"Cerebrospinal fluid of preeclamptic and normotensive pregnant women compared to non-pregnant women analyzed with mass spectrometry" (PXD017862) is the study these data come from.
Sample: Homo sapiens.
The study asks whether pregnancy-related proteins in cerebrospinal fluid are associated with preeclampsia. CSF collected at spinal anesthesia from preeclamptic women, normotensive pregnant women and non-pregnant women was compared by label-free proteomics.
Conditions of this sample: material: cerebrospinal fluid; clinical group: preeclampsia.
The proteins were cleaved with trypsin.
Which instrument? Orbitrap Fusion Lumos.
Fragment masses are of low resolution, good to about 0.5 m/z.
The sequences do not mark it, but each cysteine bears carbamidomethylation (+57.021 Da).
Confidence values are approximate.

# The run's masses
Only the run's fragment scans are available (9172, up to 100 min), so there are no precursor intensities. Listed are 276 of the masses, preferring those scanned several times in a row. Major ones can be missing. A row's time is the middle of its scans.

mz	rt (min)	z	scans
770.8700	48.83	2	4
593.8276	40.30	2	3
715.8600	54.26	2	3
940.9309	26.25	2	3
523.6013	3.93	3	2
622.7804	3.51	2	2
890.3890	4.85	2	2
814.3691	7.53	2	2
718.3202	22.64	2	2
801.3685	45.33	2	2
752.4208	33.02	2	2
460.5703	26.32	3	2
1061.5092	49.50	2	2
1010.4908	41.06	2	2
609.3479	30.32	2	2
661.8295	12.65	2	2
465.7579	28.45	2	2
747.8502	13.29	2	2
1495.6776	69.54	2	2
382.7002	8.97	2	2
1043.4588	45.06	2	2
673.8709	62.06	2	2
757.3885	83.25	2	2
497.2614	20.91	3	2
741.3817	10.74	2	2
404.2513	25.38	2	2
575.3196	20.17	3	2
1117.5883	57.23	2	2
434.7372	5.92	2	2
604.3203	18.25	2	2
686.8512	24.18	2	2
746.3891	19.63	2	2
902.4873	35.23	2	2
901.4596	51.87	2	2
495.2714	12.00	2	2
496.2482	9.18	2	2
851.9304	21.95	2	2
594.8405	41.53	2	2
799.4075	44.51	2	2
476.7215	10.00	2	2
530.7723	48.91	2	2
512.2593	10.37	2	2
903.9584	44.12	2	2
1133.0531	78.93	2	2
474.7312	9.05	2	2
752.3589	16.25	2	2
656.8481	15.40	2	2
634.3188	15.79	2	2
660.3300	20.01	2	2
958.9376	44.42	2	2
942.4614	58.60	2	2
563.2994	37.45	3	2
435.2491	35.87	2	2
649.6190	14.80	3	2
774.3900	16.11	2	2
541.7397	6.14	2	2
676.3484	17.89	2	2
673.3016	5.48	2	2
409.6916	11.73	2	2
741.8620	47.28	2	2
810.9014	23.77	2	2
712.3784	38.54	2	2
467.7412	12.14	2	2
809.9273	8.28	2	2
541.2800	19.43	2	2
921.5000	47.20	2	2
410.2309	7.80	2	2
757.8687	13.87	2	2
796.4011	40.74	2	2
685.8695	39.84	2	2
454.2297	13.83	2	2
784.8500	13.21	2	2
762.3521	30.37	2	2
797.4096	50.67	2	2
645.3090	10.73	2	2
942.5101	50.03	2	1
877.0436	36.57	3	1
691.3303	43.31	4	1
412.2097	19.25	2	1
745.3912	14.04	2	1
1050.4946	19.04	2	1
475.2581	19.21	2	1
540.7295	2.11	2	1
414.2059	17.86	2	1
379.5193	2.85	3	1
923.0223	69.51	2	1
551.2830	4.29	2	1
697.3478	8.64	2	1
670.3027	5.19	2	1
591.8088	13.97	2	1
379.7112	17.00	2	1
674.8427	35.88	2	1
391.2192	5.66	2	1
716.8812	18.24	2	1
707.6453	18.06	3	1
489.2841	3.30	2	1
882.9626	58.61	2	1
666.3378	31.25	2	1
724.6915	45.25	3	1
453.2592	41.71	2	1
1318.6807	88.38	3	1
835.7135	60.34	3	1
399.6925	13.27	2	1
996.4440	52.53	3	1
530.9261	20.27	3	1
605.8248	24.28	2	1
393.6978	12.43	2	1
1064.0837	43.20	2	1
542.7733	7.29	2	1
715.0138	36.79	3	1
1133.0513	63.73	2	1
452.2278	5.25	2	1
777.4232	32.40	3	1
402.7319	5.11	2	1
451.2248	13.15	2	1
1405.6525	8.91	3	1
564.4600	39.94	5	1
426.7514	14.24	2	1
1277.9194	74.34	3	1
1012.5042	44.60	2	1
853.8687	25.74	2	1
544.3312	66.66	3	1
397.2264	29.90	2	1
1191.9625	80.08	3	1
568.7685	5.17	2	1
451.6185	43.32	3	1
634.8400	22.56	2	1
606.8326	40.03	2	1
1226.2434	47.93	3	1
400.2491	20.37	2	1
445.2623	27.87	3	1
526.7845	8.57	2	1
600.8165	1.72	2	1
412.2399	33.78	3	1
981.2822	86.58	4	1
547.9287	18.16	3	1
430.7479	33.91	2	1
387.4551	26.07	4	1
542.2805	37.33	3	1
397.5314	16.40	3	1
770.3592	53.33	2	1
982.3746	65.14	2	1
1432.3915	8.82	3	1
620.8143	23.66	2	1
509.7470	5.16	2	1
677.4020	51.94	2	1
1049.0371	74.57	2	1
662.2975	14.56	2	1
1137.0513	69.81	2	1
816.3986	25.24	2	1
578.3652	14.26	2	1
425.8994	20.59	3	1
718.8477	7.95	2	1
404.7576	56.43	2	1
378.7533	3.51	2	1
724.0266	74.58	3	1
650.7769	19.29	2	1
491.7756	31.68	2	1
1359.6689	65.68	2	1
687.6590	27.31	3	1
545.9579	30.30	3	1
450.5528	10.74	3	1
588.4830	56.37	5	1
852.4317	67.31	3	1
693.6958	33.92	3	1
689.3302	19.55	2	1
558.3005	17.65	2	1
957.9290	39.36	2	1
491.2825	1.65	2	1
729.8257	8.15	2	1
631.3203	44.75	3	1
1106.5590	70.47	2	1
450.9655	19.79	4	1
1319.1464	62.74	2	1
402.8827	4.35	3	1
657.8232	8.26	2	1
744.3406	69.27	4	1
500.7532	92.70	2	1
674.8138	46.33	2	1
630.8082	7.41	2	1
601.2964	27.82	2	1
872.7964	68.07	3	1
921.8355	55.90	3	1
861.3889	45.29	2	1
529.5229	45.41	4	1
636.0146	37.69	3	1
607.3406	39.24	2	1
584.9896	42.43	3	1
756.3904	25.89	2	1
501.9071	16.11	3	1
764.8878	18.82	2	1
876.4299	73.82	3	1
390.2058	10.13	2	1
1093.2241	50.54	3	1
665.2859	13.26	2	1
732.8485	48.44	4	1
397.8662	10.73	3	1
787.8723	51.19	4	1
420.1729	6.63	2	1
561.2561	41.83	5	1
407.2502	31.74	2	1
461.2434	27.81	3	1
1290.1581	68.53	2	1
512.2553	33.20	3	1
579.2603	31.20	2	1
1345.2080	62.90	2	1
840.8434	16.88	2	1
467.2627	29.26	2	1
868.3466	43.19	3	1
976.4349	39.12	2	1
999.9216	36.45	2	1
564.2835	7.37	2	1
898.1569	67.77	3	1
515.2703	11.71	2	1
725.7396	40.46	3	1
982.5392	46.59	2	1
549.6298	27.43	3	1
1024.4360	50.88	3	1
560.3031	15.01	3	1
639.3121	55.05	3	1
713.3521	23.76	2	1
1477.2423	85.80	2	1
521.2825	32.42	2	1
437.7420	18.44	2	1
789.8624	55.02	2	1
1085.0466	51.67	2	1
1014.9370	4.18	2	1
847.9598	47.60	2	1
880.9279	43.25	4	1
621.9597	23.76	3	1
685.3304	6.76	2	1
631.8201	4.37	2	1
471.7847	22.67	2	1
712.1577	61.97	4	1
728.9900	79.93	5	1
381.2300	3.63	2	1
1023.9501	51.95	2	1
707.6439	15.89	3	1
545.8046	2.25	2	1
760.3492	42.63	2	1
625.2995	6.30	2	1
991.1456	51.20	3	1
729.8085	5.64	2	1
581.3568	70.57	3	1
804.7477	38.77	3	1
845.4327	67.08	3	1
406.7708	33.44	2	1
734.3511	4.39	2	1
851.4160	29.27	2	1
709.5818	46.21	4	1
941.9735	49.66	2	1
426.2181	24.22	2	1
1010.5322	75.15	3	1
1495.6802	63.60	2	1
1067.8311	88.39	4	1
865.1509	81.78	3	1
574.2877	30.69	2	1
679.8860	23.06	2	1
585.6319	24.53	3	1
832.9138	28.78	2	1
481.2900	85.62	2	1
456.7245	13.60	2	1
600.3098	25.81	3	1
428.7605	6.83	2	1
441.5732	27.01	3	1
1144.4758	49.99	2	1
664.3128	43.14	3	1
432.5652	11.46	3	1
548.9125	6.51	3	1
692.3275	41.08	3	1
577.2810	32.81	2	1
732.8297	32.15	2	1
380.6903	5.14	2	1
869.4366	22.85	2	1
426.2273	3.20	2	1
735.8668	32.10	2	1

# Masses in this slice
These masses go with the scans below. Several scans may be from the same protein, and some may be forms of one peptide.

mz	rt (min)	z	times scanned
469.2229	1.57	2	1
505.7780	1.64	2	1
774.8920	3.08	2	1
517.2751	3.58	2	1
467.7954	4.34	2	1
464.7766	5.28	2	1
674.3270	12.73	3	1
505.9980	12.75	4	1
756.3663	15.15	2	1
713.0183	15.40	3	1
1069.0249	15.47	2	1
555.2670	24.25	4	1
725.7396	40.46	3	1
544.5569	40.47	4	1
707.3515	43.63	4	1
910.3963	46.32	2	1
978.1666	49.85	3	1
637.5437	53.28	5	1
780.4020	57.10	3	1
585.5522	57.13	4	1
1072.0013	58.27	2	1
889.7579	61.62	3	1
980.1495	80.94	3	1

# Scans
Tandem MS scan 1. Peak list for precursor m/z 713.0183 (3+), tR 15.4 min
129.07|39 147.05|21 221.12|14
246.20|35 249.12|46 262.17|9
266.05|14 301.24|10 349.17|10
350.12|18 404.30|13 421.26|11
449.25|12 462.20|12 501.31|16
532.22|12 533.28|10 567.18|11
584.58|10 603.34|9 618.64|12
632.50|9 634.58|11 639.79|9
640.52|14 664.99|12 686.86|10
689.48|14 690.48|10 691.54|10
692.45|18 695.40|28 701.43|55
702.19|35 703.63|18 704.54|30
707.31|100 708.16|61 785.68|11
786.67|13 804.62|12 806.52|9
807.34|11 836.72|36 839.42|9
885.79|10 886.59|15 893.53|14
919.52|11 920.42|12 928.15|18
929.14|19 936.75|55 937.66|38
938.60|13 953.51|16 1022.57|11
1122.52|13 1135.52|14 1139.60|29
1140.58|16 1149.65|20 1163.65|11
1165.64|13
Assignments:
147.05: y1
246.20: y2
462.20: y4
692.45: y6
839.42: y7
953.51: y8
1139.60: y10
634.58: y11++
836.72: y15++
936.75: y17++
129.07: y1-H2O
1122.52: y10-NH3
249.12: b2-NH3
349.17: b3-H2O
449.25: b4-NH3
707.31: parent-H2O+++
1140.58: y10 isotope
First choice: QHTVTTTTKGENFTETDVK [99%]

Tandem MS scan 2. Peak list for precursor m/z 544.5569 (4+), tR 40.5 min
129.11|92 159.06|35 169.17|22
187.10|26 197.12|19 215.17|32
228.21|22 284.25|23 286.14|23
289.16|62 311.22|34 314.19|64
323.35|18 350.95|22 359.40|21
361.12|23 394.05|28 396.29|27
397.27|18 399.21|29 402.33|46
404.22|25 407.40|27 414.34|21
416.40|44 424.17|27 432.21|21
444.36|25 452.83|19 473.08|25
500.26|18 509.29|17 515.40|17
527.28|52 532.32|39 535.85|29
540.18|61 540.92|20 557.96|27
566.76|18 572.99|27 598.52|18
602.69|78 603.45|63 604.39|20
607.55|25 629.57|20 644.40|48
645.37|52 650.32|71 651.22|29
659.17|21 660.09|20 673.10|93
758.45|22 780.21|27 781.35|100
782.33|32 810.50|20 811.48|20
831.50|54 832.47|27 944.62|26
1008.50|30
Assignments:
289.16: y2
404.22: y3
532.32: y4
645.37: y5
323.35: y5++
944.62: y7
572.99: y9++
629.57: y10++
780.21: y13++
650.32: y16+++
228.21: b2
566.76: b10++
557.96: b10-H2O++
607.55: b11-H2O++
416.40: b7++ or y6++
673.10: y11++ or b12++
831.50: y6 or b7
540.18: parent-H2O++++
159.06: Imm-W
First choice: VKHDHTLSLTVLWLKDNR [99%]

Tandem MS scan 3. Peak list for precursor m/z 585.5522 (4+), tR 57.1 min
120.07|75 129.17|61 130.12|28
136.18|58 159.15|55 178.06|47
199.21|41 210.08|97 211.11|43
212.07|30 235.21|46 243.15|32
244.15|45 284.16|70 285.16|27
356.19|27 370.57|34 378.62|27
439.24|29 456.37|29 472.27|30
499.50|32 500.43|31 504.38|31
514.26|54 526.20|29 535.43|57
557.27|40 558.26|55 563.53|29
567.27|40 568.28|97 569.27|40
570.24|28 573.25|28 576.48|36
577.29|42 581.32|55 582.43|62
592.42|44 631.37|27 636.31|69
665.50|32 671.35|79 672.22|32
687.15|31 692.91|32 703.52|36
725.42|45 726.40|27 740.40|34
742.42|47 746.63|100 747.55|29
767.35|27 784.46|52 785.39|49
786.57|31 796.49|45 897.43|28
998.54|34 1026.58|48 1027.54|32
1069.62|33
Assignments:
284.16: y2
581.32: y5
725.42: y7
796.49: y8
456.37: y9++
998.54: y10
1069.62: y11
535.43: y11++
526.20: b5
636.31: b11++
671.35: b12++
897.43: b8-H2O
136.18: Imm-Y
726.40: y7 isotope
First choice: EATSHYIIELLASDAGSPSLHK [90%]

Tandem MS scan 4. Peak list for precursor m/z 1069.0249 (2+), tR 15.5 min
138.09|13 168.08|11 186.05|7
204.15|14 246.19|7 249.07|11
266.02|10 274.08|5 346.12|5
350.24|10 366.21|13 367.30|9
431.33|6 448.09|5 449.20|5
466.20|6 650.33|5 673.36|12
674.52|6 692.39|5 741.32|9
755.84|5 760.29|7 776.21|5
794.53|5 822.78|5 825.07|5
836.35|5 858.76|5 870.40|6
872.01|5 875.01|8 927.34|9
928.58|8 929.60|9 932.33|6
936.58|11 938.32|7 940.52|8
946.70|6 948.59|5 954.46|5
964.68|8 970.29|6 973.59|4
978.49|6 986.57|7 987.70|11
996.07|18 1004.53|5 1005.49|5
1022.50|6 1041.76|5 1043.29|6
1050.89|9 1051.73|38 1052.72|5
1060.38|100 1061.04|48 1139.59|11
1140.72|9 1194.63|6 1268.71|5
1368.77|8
Same neutral mass as scan 1, at another charge and at about the same time. Shared peaks include that scan's y2, y6 and y10.
Assignments:
246.19: y2
692.39: y6
1139.59: y10
1368.77: y12
266.02: b2
466.20: b4
870.40: b8
249.07: b2-NH3
350.24: b3-NH3
449.20: b4-NH3
650.33: b6-H2O
741.32: a7
936.58: y17++ or y8-NH3
996.07: b18++ or y18-H2O++
1060.38: parent-H2O++
1140.72: y10 isotope
First choice: QHTVTTTTKGENFTETDVK [99%]

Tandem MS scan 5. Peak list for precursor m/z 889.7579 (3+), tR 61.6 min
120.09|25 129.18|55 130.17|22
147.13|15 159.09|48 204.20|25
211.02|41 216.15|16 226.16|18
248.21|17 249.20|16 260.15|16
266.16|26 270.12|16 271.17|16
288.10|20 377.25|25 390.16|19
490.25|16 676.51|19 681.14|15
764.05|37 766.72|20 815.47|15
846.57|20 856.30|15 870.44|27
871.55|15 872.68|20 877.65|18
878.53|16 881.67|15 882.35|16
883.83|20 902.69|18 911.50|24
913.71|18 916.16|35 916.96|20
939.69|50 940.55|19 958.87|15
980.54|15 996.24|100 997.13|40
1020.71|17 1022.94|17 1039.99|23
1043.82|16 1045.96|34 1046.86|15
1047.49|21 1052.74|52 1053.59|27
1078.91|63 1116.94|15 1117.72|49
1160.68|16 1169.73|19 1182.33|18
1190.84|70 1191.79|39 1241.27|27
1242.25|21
Assignments:
147.13: y1
377.25: y3
490.25: y4
676.51: y5
1047.49: y8
882.35: y14++
939.69: y15++
996.24: y16++
1052.74: y17++
1116.94: y18++
1190.84: y19++
1241.27: y20++
288.10: b2
129.18: y1-H2O
270.12: b2-H2O
260.15: a2
883.83: parent-H2O+++
120.09: Imm-F
159.09: Imm-W
First choice: WTFEILDETNENKQNEWITEK [99%]

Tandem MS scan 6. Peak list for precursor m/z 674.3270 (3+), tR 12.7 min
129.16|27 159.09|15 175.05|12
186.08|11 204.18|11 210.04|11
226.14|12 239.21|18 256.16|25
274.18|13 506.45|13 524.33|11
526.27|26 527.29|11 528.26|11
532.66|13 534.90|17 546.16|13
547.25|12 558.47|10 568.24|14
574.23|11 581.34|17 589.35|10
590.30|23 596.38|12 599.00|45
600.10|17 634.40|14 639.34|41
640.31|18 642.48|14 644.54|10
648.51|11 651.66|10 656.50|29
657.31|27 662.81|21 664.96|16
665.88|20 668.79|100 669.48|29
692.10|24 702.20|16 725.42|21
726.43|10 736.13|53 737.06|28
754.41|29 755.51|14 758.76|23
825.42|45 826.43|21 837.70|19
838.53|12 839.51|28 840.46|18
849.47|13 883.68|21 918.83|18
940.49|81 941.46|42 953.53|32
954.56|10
Assignments:
175.05: y1
526.27: y4
639.34: y5
754.41: y6
825.42: y7
940.49: y8
534.90: y9++
883.68: y15++
256.16: b2
596.38: b5
725.42: b6
839.51: b7
953.53: b8
599.00: b10++
634.40: b11++
692.10: b12++
239.21: b2-NH3
527.29: y4 isotope
640.31: y5 isotope
726.43: b6 isotope
755.51: y6 isotope
826.43: y7 isotope
840.46: b7 isotope
941.46: y8 isotope
954.56: b8 isotope
First choice: VRPNEENNKDADLYTSR [99%]

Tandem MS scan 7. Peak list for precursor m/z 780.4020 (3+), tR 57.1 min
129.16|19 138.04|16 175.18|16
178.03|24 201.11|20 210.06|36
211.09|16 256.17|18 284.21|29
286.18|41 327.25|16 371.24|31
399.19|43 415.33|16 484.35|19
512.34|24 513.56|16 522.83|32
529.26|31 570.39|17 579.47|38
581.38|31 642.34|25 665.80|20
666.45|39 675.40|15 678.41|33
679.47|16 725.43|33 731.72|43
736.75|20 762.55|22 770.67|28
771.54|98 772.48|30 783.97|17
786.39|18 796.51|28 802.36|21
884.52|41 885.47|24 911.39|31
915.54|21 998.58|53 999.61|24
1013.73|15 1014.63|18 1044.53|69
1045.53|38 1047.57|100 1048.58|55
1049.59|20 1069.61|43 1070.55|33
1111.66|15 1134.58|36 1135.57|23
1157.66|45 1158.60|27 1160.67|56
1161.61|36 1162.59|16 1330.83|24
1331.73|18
Same neutral mass as scan 3, in a different charge state and at about the same time. Shared peaks include scan 3's y2, y5, y7, y8, y10 and y11.
Assignments:
284.21: y2
484.35: y4
581.38: y5
725.43: y7
796.51: y8
911.39: y9
998.58: y10
1069.61: y11
201.11: b2
802.36: b7
915.54: b8
1044.53: b9
522.83: b9++
1157.66: b10
579.47: b10++
129.16: y1-H2O
371.24: b4-H2O
999.61: y10 isotope
1045.53: b9 isotope
1070.55: y11 isotope
1158.60: b10 isotope
First choice: EATSHYIIELLASDAGSPSLHK [99%]

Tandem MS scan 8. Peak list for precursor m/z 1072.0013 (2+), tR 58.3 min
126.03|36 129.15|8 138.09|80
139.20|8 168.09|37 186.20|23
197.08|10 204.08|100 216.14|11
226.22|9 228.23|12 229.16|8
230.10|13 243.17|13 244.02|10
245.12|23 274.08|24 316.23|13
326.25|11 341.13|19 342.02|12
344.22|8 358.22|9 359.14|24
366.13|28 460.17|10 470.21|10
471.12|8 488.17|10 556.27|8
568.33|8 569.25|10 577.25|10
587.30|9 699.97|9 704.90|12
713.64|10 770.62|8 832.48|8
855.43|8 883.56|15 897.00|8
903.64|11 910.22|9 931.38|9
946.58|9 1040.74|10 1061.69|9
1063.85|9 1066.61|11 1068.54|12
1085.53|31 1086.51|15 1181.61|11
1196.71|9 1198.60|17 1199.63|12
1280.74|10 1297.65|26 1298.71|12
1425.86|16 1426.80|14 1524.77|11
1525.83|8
Assignments:
216.14: b2
344.22: b3
1085.53: b9
1198.60: b10
1297.65: b11
1425.86: b12
713.64: b12++
1524.77: b13
243.17: y2-H2O
358.22: y3-H2O
326.25: b3-H2O
556.27: b5-NH3
832.48: b7-NH3
931.38: b8-NH3
1068.54: b9-NH3
1181.61: b10-NH3
1280.74: b11-NH3
316.23: a3
1063.85: parent-NH3++
1086.51: b9 isotope
1199.63: b10 isotope
1298.71: b11 isotope
1426.80: b12 isotope
1525.83: b13 isotope
First choice: NTQNDFEVHIVQVENDEI [90%]

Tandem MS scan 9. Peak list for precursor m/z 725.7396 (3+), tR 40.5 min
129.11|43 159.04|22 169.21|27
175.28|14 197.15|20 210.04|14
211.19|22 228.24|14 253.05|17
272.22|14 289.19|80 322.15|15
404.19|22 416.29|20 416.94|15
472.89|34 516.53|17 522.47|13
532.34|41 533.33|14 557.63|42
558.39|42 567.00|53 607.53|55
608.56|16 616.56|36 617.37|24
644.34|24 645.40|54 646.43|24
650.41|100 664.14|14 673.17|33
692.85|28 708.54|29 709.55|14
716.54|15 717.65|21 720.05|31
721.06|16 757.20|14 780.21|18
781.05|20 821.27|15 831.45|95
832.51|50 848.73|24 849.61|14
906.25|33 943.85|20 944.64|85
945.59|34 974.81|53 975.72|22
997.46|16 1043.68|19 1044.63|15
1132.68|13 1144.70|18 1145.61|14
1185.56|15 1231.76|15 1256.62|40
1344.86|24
Same neutral mass as scan 2, in a different charge state and at about the same time. Shared peaks include scan 2's b10++, y2, y3, y4, y5, y7, y13++ and y16+++.
Assignments:
175.28: y1
289.19: y2
404.19: y3
532.34: y4
645.40: y5
944.64: y7
472.89: y7++
1043.68: y8
522.47: y8++
1144.70: y9
780.21: y13++
848.73: y14++
906.25: y15++
974.81: y16++
650.41: y16+++
692.85: y17+++
228.24: b2
516.53: b9++
1132.68: b10
567.00: b10++
1231.76: b11
616.56: b11++
211.19: b2-NH3
607.53: b11-H2O++
416.29: b7++ or y6++
664.14: b12-H2O++ or y11-H2O++
673.17: y11++ or b12++
831.45: y6 or b7
1344.86: y11 or b12
720.05: parent-H2O+++
159.04: Imm-W
533.33: y4 isotope
646.43: y5 isotope
945.59: y7 isotope
1044.63: y8 isotope
1145.61: y9 isotope
First choice: VKHDHTLSLTVLWLKDNR [99%]

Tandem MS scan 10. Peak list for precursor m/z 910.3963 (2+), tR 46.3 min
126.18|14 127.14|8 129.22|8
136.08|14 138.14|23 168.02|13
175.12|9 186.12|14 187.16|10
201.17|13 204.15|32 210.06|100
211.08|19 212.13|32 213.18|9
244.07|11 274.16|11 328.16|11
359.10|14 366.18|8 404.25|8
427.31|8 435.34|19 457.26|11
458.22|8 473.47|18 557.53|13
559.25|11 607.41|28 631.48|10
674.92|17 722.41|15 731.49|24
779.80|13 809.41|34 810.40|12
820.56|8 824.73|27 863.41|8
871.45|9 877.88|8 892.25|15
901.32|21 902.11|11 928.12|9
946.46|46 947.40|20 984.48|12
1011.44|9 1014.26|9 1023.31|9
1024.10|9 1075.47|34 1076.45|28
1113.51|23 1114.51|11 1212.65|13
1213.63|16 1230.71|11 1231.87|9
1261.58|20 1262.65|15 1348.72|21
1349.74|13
Assignments:
175.12: y1
435.34: y3
607.41: y5
722.41: y6
809.41: y7
946.46: y8
1075.47: y9
1261.58: y10
631.48: y10++
1348.72: y11
674.92: y11++
731.49: y12++
359.10: b4
559.25: b6
1011.44: b9
1213.63: b11
212.13: b3-H2O
901.32: parent-H2O++
810.40: y7 isotope
947.40: y8 isotope
1076.45: y9 isotope
1262.65: y10 isotope
1349.74: y11 isotope
First choice: GDGELSWEHSDGDIFR [99%]

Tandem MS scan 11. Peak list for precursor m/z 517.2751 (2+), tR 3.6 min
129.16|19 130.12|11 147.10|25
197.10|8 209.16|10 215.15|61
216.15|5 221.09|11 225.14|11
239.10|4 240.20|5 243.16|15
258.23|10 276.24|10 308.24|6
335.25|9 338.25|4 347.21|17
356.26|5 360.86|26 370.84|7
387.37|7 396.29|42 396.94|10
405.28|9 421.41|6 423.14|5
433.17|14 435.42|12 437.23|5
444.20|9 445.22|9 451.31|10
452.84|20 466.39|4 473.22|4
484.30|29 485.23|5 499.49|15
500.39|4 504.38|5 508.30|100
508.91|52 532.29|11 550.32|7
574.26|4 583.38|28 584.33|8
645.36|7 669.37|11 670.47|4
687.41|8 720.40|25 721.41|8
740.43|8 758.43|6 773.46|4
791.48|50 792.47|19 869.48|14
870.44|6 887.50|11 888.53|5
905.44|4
Assignments:
147.10: y1
276.24: y2
347.21: y3
484.30: y4
583.38: y5
720.40: y6
360.86: y6++
791.48: y7
396.29: y7++
452.84: y8++
243.16: b2
451.31: b4
550.32: b5
687.41: b6
758.43: b7
887.50: b8
129.16: y1-H2O
258.23: y2-H2O
466.39: y4-H2O
773.46: y7-H2O
225.14: b2-H2O
433.17: b4-H2O
532.29: b5-H2O
669.37: b6-H2O
740.43: b7-H2O
869.48: b8-H2O
215.15: a2
508.30: parent-H2O++
485.23: y4 isotope
584.33: y5 isotope
670.47: b6-H2O isotope
721.41: y6 isotope
792.47: y7 isotope
870.44: b8-H2O isotope
888.53: b8 isotope
First choice: EIAHVHAEK [99%]

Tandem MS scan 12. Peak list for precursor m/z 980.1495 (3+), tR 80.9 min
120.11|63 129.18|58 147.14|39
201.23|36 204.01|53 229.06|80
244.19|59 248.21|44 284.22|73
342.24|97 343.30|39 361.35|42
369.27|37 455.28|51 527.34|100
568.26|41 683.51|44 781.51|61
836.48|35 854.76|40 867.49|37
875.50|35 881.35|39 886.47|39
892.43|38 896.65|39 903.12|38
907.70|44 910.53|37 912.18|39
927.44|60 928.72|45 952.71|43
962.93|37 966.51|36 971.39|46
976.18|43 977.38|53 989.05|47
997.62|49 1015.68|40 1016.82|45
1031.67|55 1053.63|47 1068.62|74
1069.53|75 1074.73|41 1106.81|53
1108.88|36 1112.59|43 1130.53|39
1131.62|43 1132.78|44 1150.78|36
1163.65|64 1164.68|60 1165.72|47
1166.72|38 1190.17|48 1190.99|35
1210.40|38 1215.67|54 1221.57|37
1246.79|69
Assignments:
147.14: y1
248.21: y2
361.35: y3
781.51: y7
896.65: y8
1068.62: y10
1215.67: y11
1015.68: y18++
229.06: b2
342.24: b3
455.28: b4
129.18: y1-H2O
201.23: a2
120.11: Imm-F
First choice: NNIILNNLDLEDINDFGDDGSLYITK [99%]

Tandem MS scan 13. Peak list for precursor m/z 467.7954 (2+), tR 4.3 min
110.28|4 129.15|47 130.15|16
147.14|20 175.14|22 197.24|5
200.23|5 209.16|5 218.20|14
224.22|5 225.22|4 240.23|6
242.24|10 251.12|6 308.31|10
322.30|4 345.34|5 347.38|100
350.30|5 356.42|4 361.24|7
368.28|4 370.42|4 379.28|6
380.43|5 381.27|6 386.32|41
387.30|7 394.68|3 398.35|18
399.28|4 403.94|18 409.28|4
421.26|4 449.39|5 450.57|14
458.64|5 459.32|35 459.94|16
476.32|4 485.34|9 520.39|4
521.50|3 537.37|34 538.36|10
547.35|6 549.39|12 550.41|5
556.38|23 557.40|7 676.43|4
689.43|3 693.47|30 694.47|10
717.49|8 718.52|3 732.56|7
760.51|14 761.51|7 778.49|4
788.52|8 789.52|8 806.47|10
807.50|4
Assignments:
147.14: y1
218.20: y2
386.32: y4
485.34: y5
556.38: y6
693.47: y7
347.38: y7++
806.47: y8
403.94: y8++
242.24: b2
379.28: b3
549.39: b5
717.49: b7
788.52: b8
129.15: y1-H2O
200.23: y2-H2O
368.28: y4-H2O
676.43: y7-NH3
224.22: b2-H2O
361.24: b3-H2O
689.43: a7
760.51: a8
387.30: y4 isotope
550.41: b5 isotope
557.40: y6 isotope
694.47: y7 isotope
718.52: b7 isotope
807.50: y8 isotope
First choice: KLHAVPAAK [99%]

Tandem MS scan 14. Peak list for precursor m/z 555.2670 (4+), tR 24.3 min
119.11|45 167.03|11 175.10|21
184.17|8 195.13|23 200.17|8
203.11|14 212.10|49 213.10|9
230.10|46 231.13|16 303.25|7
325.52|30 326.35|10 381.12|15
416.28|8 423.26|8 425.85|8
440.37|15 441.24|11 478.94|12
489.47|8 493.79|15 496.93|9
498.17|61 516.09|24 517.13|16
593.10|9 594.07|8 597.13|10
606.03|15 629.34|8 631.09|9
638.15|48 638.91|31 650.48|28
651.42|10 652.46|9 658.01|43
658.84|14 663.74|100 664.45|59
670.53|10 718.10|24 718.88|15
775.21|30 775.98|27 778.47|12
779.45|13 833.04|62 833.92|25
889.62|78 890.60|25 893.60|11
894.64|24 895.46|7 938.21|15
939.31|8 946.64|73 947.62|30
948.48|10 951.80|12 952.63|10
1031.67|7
Assignments: no assignments
First choice: no reliable match

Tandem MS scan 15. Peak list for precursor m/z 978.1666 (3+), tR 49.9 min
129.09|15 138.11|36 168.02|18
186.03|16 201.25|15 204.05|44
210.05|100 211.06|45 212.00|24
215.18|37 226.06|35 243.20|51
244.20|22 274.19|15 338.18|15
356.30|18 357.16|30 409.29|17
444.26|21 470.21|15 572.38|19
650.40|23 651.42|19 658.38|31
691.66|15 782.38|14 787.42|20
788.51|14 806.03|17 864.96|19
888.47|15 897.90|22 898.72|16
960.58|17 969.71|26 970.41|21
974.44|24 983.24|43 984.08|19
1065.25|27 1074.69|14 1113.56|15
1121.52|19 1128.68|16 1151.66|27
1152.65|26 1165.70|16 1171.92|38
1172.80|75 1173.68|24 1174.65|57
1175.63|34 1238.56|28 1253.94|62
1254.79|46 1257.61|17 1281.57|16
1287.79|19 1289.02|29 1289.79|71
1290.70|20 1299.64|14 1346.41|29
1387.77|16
Assignments:
444.26: y4
572.38: y5
888.47: y8
1074.69: y9
1299.64: y11
983.24: y17++
1128.68: y19++
1171.92: y20++
1253.94: y21++
1289.02: y22++
243.20: b2
356.30: b3
129.09: y1-H2O
1281.57: y11-H2O
338.18: b3-H2O
409.29: b4-H2O
787.42: b7-H2O
1387.77: b12-H2O
215.18: a2
First choice: ELIAYSQYPRPSDIPQWNSDKPSLK [99%]

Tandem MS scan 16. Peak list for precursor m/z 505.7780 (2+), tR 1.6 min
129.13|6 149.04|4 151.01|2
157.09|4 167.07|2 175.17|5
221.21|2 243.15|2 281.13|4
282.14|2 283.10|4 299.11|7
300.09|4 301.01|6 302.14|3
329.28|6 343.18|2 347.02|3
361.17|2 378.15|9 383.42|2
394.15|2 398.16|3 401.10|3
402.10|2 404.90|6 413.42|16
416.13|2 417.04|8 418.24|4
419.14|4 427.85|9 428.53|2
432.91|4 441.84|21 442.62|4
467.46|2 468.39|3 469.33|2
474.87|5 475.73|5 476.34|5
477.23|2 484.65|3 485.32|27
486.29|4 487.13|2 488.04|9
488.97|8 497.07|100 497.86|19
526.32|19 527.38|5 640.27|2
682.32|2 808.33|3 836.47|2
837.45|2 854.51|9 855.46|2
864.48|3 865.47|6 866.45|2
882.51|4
Assignments:
175.17: y1
329.28: y3
485.32: y4
413.42: y8++
882.51: y9
441.84: y9++
526.32: b6
682.32: b7
836.47: b9
157.09: y1-H2O
468.39: y4-NH3
864.48: y9-H2O
865.47: y9-NH3
497.07: parent-H2O++
486.29: y4 isotope
527.38: b6 isotope
866.45: y9-NH3 isotope
First choice: KGPAGDRGPR [99%]

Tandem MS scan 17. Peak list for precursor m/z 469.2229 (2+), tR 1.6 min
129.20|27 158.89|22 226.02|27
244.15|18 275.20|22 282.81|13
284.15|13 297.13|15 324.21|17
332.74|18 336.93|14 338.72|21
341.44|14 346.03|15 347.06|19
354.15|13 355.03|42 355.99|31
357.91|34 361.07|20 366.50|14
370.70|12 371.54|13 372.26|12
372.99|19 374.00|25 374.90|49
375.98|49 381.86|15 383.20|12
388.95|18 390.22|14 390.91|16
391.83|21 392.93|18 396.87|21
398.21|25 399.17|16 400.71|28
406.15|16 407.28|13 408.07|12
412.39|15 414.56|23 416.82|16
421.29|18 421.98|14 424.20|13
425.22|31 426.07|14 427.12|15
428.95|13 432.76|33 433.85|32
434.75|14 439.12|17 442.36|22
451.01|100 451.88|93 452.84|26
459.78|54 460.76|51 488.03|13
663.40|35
Assignments: no assignments
First choice: unknown

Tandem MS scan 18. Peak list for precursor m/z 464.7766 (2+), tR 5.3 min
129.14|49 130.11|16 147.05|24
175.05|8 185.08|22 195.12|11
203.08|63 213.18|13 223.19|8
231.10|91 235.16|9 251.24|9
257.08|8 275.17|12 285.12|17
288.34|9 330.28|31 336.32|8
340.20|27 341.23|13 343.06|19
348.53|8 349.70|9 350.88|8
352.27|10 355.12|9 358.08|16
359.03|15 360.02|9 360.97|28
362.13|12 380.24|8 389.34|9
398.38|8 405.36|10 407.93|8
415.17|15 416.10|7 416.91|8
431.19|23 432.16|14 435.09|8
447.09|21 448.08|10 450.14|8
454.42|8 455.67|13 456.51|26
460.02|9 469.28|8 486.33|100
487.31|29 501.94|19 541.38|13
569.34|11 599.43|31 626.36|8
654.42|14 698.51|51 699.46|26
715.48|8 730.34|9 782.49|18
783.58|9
Assignments:
147.05: y1
275.17: y2
389.34: y3
486.33: y4
599.43: y5
698.51: y6
231.10: b2
330.28: b3
654.42: b6
782.49: b7
129.14: y1-H2O
469.28: y4-NH3
213.18: b2-H2O
203.08: a2
487.31: y4 isotope
699.46: y6 isotope
783.58: b7 isotope
First choice: TEVIPNKK [99%]

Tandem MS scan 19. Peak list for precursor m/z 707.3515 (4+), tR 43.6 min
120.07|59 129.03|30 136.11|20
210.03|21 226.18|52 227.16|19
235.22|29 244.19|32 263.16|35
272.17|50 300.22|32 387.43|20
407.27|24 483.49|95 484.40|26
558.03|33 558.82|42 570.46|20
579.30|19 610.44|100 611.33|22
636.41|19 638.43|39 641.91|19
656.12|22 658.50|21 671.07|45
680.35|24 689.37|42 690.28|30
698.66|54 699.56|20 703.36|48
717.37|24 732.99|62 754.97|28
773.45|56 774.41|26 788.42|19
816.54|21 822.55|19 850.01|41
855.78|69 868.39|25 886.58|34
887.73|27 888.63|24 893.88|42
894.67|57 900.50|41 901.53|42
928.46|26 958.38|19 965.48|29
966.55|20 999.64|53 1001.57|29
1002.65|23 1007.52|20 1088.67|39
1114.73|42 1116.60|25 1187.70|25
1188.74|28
Assignments:
610.44: y4
773.45: y5
387.43: y5++
886.58: y6
999.64: y7
671.07: y16+++
754.97: y18+++
855.78: y21+++
263.16: b2
570.46: b10++
235.22: a2
788.42: a7 or y12++
120.07: Imm-F
136.11: Imm-Y
611.33: y4 isotope
774.41: y5 isotope
First choice: FDTNSHNHDALLKNYGLLYCFRK [99%]

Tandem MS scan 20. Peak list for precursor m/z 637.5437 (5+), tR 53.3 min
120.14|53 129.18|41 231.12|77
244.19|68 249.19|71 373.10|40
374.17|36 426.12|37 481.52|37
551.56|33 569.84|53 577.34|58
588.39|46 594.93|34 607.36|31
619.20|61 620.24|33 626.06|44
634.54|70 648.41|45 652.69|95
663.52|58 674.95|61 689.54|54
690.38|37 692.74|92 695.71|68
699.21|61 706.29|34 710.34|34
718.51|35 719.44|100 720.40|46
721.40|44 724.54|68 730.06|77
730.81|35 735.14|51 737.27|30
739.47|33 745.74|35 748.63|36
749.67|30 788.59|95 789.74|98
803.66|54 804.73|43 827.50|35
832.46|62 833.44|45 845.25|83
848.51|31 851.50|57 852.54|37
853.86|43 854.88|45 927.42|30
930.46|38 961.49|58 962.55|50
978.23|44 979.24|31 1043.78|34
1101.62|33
Assignments:
577.34: y5
1101.62: y9
674.95: b12++
724.54: b13++
788.59: b14++
845.25: b15++
930.46: b17++
First choice: SCGLHQLLRGPEVQLVAHSPWLKDSLSR [90%]

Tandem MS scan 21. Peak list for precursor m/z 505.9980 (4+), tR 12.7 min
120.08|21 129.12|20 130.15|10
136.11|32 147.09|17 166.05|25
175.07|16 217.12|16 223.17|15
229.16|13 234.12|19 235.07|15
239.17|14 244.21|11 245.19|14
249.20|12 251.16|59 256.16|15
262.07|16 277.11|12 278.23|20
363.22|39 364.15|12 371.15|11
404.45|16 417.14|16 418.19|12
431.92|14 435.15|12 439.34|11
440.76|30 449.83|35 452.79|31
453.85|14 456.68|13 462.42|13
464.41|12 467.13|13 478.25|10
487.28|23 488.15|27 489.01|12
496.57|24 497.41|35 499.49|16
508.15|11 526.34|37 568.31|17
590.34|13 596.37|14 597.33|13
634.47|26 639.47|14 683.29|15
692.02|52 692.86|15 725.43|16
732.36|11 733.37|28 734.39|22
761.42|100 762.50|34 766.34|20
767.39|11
Same neutral mass as scan 6, in a different charge state and at about the same time. Shared peaks include that scan's b2, b5, b6, b11++, b12++, y1, y4 and y5.
Assignments:
175.07: y1
262.07: y2
363.22: y3
526.34: y4
639.47: y5
256.16: b2
467.13: b4
234.12: b4++
596.37: b5
725.43: b6
634.47: b11++
692.02: b12++
239.17: b2-NH3
136.11: Imm-Y
364.15: y3 isotope
First choice: VRPNEENNKDADLYTSR [99%]

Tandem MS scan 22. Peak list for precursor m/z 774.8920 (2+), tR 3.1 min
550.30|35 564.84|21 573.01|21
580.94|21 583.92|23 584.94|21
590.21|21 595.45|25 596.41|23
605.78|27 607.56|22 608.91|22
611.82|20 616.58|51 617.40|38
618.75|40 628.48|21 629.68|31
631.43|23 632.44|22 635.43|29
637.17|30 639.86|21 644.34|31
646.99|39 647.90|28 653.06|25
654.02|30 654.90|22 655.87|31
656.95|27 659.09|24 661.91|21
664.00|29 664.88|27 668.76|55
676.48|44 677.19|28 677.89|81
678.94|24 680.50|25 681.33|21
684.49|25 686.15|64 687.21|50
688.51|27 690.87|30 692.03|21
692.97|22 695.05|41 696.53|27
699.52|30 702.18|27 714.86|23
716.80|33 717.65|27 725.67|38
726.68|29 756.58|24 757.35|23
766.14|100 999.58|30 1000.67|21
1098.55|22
Relative to scan 11, this peptide measures about 515.23 Da heavier. Recurring here: that scan's b5. Moved by the same mass, divided by the ion's charge: scan 11's y4 to 999.58 (y9 here), y5 to 1098.55 (y10 here), y7++ to 654.02 (y12++ here).
Assignments:
999.58: y9
1098.55: y10
654.02: y12++
550.30: b5
766.14: parent-H2O++
1000.67: y9 isotope
First choice: EIAHVHAEKGQSDK [99%]

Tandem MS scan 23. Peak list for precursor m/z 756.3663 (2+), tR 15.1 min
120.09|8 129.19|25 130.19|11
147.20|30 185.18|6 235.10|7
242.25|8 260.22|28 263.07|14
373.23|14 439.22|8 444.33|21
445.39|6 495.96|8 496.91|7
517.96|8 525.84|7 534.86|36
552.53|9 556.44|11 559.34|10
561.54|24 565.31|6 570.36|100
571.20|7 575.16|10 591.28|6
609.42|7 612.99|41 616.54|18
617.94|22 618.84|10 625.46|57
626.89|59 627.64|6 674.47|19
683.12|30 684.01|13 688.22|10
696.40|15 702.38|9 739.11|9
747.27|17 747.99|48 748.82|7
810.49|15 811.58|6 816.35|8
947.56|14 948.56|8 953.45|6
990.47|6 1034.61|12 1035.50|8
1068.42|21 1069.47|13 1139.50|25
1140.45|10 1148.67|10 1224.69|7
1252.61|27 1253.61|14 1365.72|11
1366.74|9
Assignments:
147.20: y1
260.22: y2
373.23: y3
444.33: y4
559.34: y5
696.40: y6
810.49: y7
947.56: y8
1034.61: y9
517.96: y9++
1148.67: y10
575.16: y10++
625.46: y11++
683.12: y12++
263.07: b2
565.31: b5
702.38: b6
816.35: b7
953.45: b8
1068.42: b9
534.86: b9++
1139.50: b10
570.36: b10++
1252.61: b11
626.89: b11++
1365.72: b12
129.19: y1-H2O
242.25: y2-H2O
616.54: y11-H2O++
235.10: a2
1224.69: a11
747.27: parent-H2O++
445.39: y4 isotope
811.58: y7 isotope
948.56: y8 isotope
1035.50: y9 isotope
1069.47: b9 isotope
1140.45: b10 isotope
1253.61: b11 isotope
1366.74: b12 isotope
First choice: FDTNSHNHDALLK [99%]

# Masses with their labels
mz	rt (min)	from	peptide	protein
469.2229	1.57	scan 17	unknown	-
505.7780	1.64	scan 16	KGPAGDRGPR	COL1A2
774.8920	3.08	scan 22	EIAHVHAEKGQSDK	ARMH4
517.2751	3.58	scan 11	EIAHVHAEK	ARMH4
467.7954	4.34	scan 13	KLHAVPAAK	FGFR1
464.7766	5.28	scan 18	TEVIPNKK	SEMA6D
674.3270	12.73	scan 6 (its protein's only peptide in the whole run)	VRPNEENNKDADLYTSR	BDNF (rests on one peptide)
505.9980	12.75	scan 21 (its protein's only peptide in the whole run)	VRPNEENNKDADLYTSR	BDNF (rests on one peptide)
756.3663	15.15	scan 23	FDTNSHNHDALLK	CSH1 (or a close relative)
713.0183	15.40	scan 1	QHTVTTTTKGENFTETDVK	PRNP
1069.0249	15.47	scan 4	QHTVTTTTKGENFTETDVK	PRNP
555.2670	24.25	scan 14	unknown	-
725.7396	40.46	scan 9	VKHDHTLSLTVLWLKDNR	NRCAM
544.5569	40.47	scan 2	VKHDHTLSLTVLWLKDNR	NRCAM
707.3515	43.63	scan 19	FDTNSHNHDALLKNYGLLYCFRK	CSH1 (or a close relative)
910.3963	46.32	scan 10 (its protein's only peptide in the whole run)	GDGELSWEHSDGDIFR	CHRDL1 (rests on one peptide)
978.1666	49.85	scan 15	ELIAYSQYPRPSDIPQWNSDKPSLK	IDS
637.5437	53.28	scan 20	SCGLHQLLRGPEVQLVAHSPWLKDSLSR	C4B (or a close relative)
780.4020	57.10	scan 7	EATSHYIIELLASDAGSPSLHK	PCDHGC5
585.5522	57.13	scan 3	EATSHYIIELLASDAGSPSLHK	PCDHGC5
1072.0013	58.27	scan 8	NTQNDFEVHIVQVENDEI	CGREF1
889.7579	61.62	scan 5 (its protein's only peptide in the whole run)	WTFEILDETNENKQNEWITEK	KIT (rests on one peptide)
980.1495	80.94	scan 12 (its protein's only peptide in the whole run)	NNIILNNLDLEDINDFGDDGSLYITK	FSTL5 (rests on one peptide)

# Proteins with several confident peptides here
- Scans 11 and 22: 2 peptides of Armadillo-like helical domain-containing protein 4 (ARMH4, Q86TY3). These scans cover residues 36-49 of its 774 residues.
- Scans 19 and 23: 2 peptides of Chorionic somatomammotropin hormone 1 (CSH1, P0DML2). These scans cover residues 172-194 of its 217 residues. Each could also come from a close relative.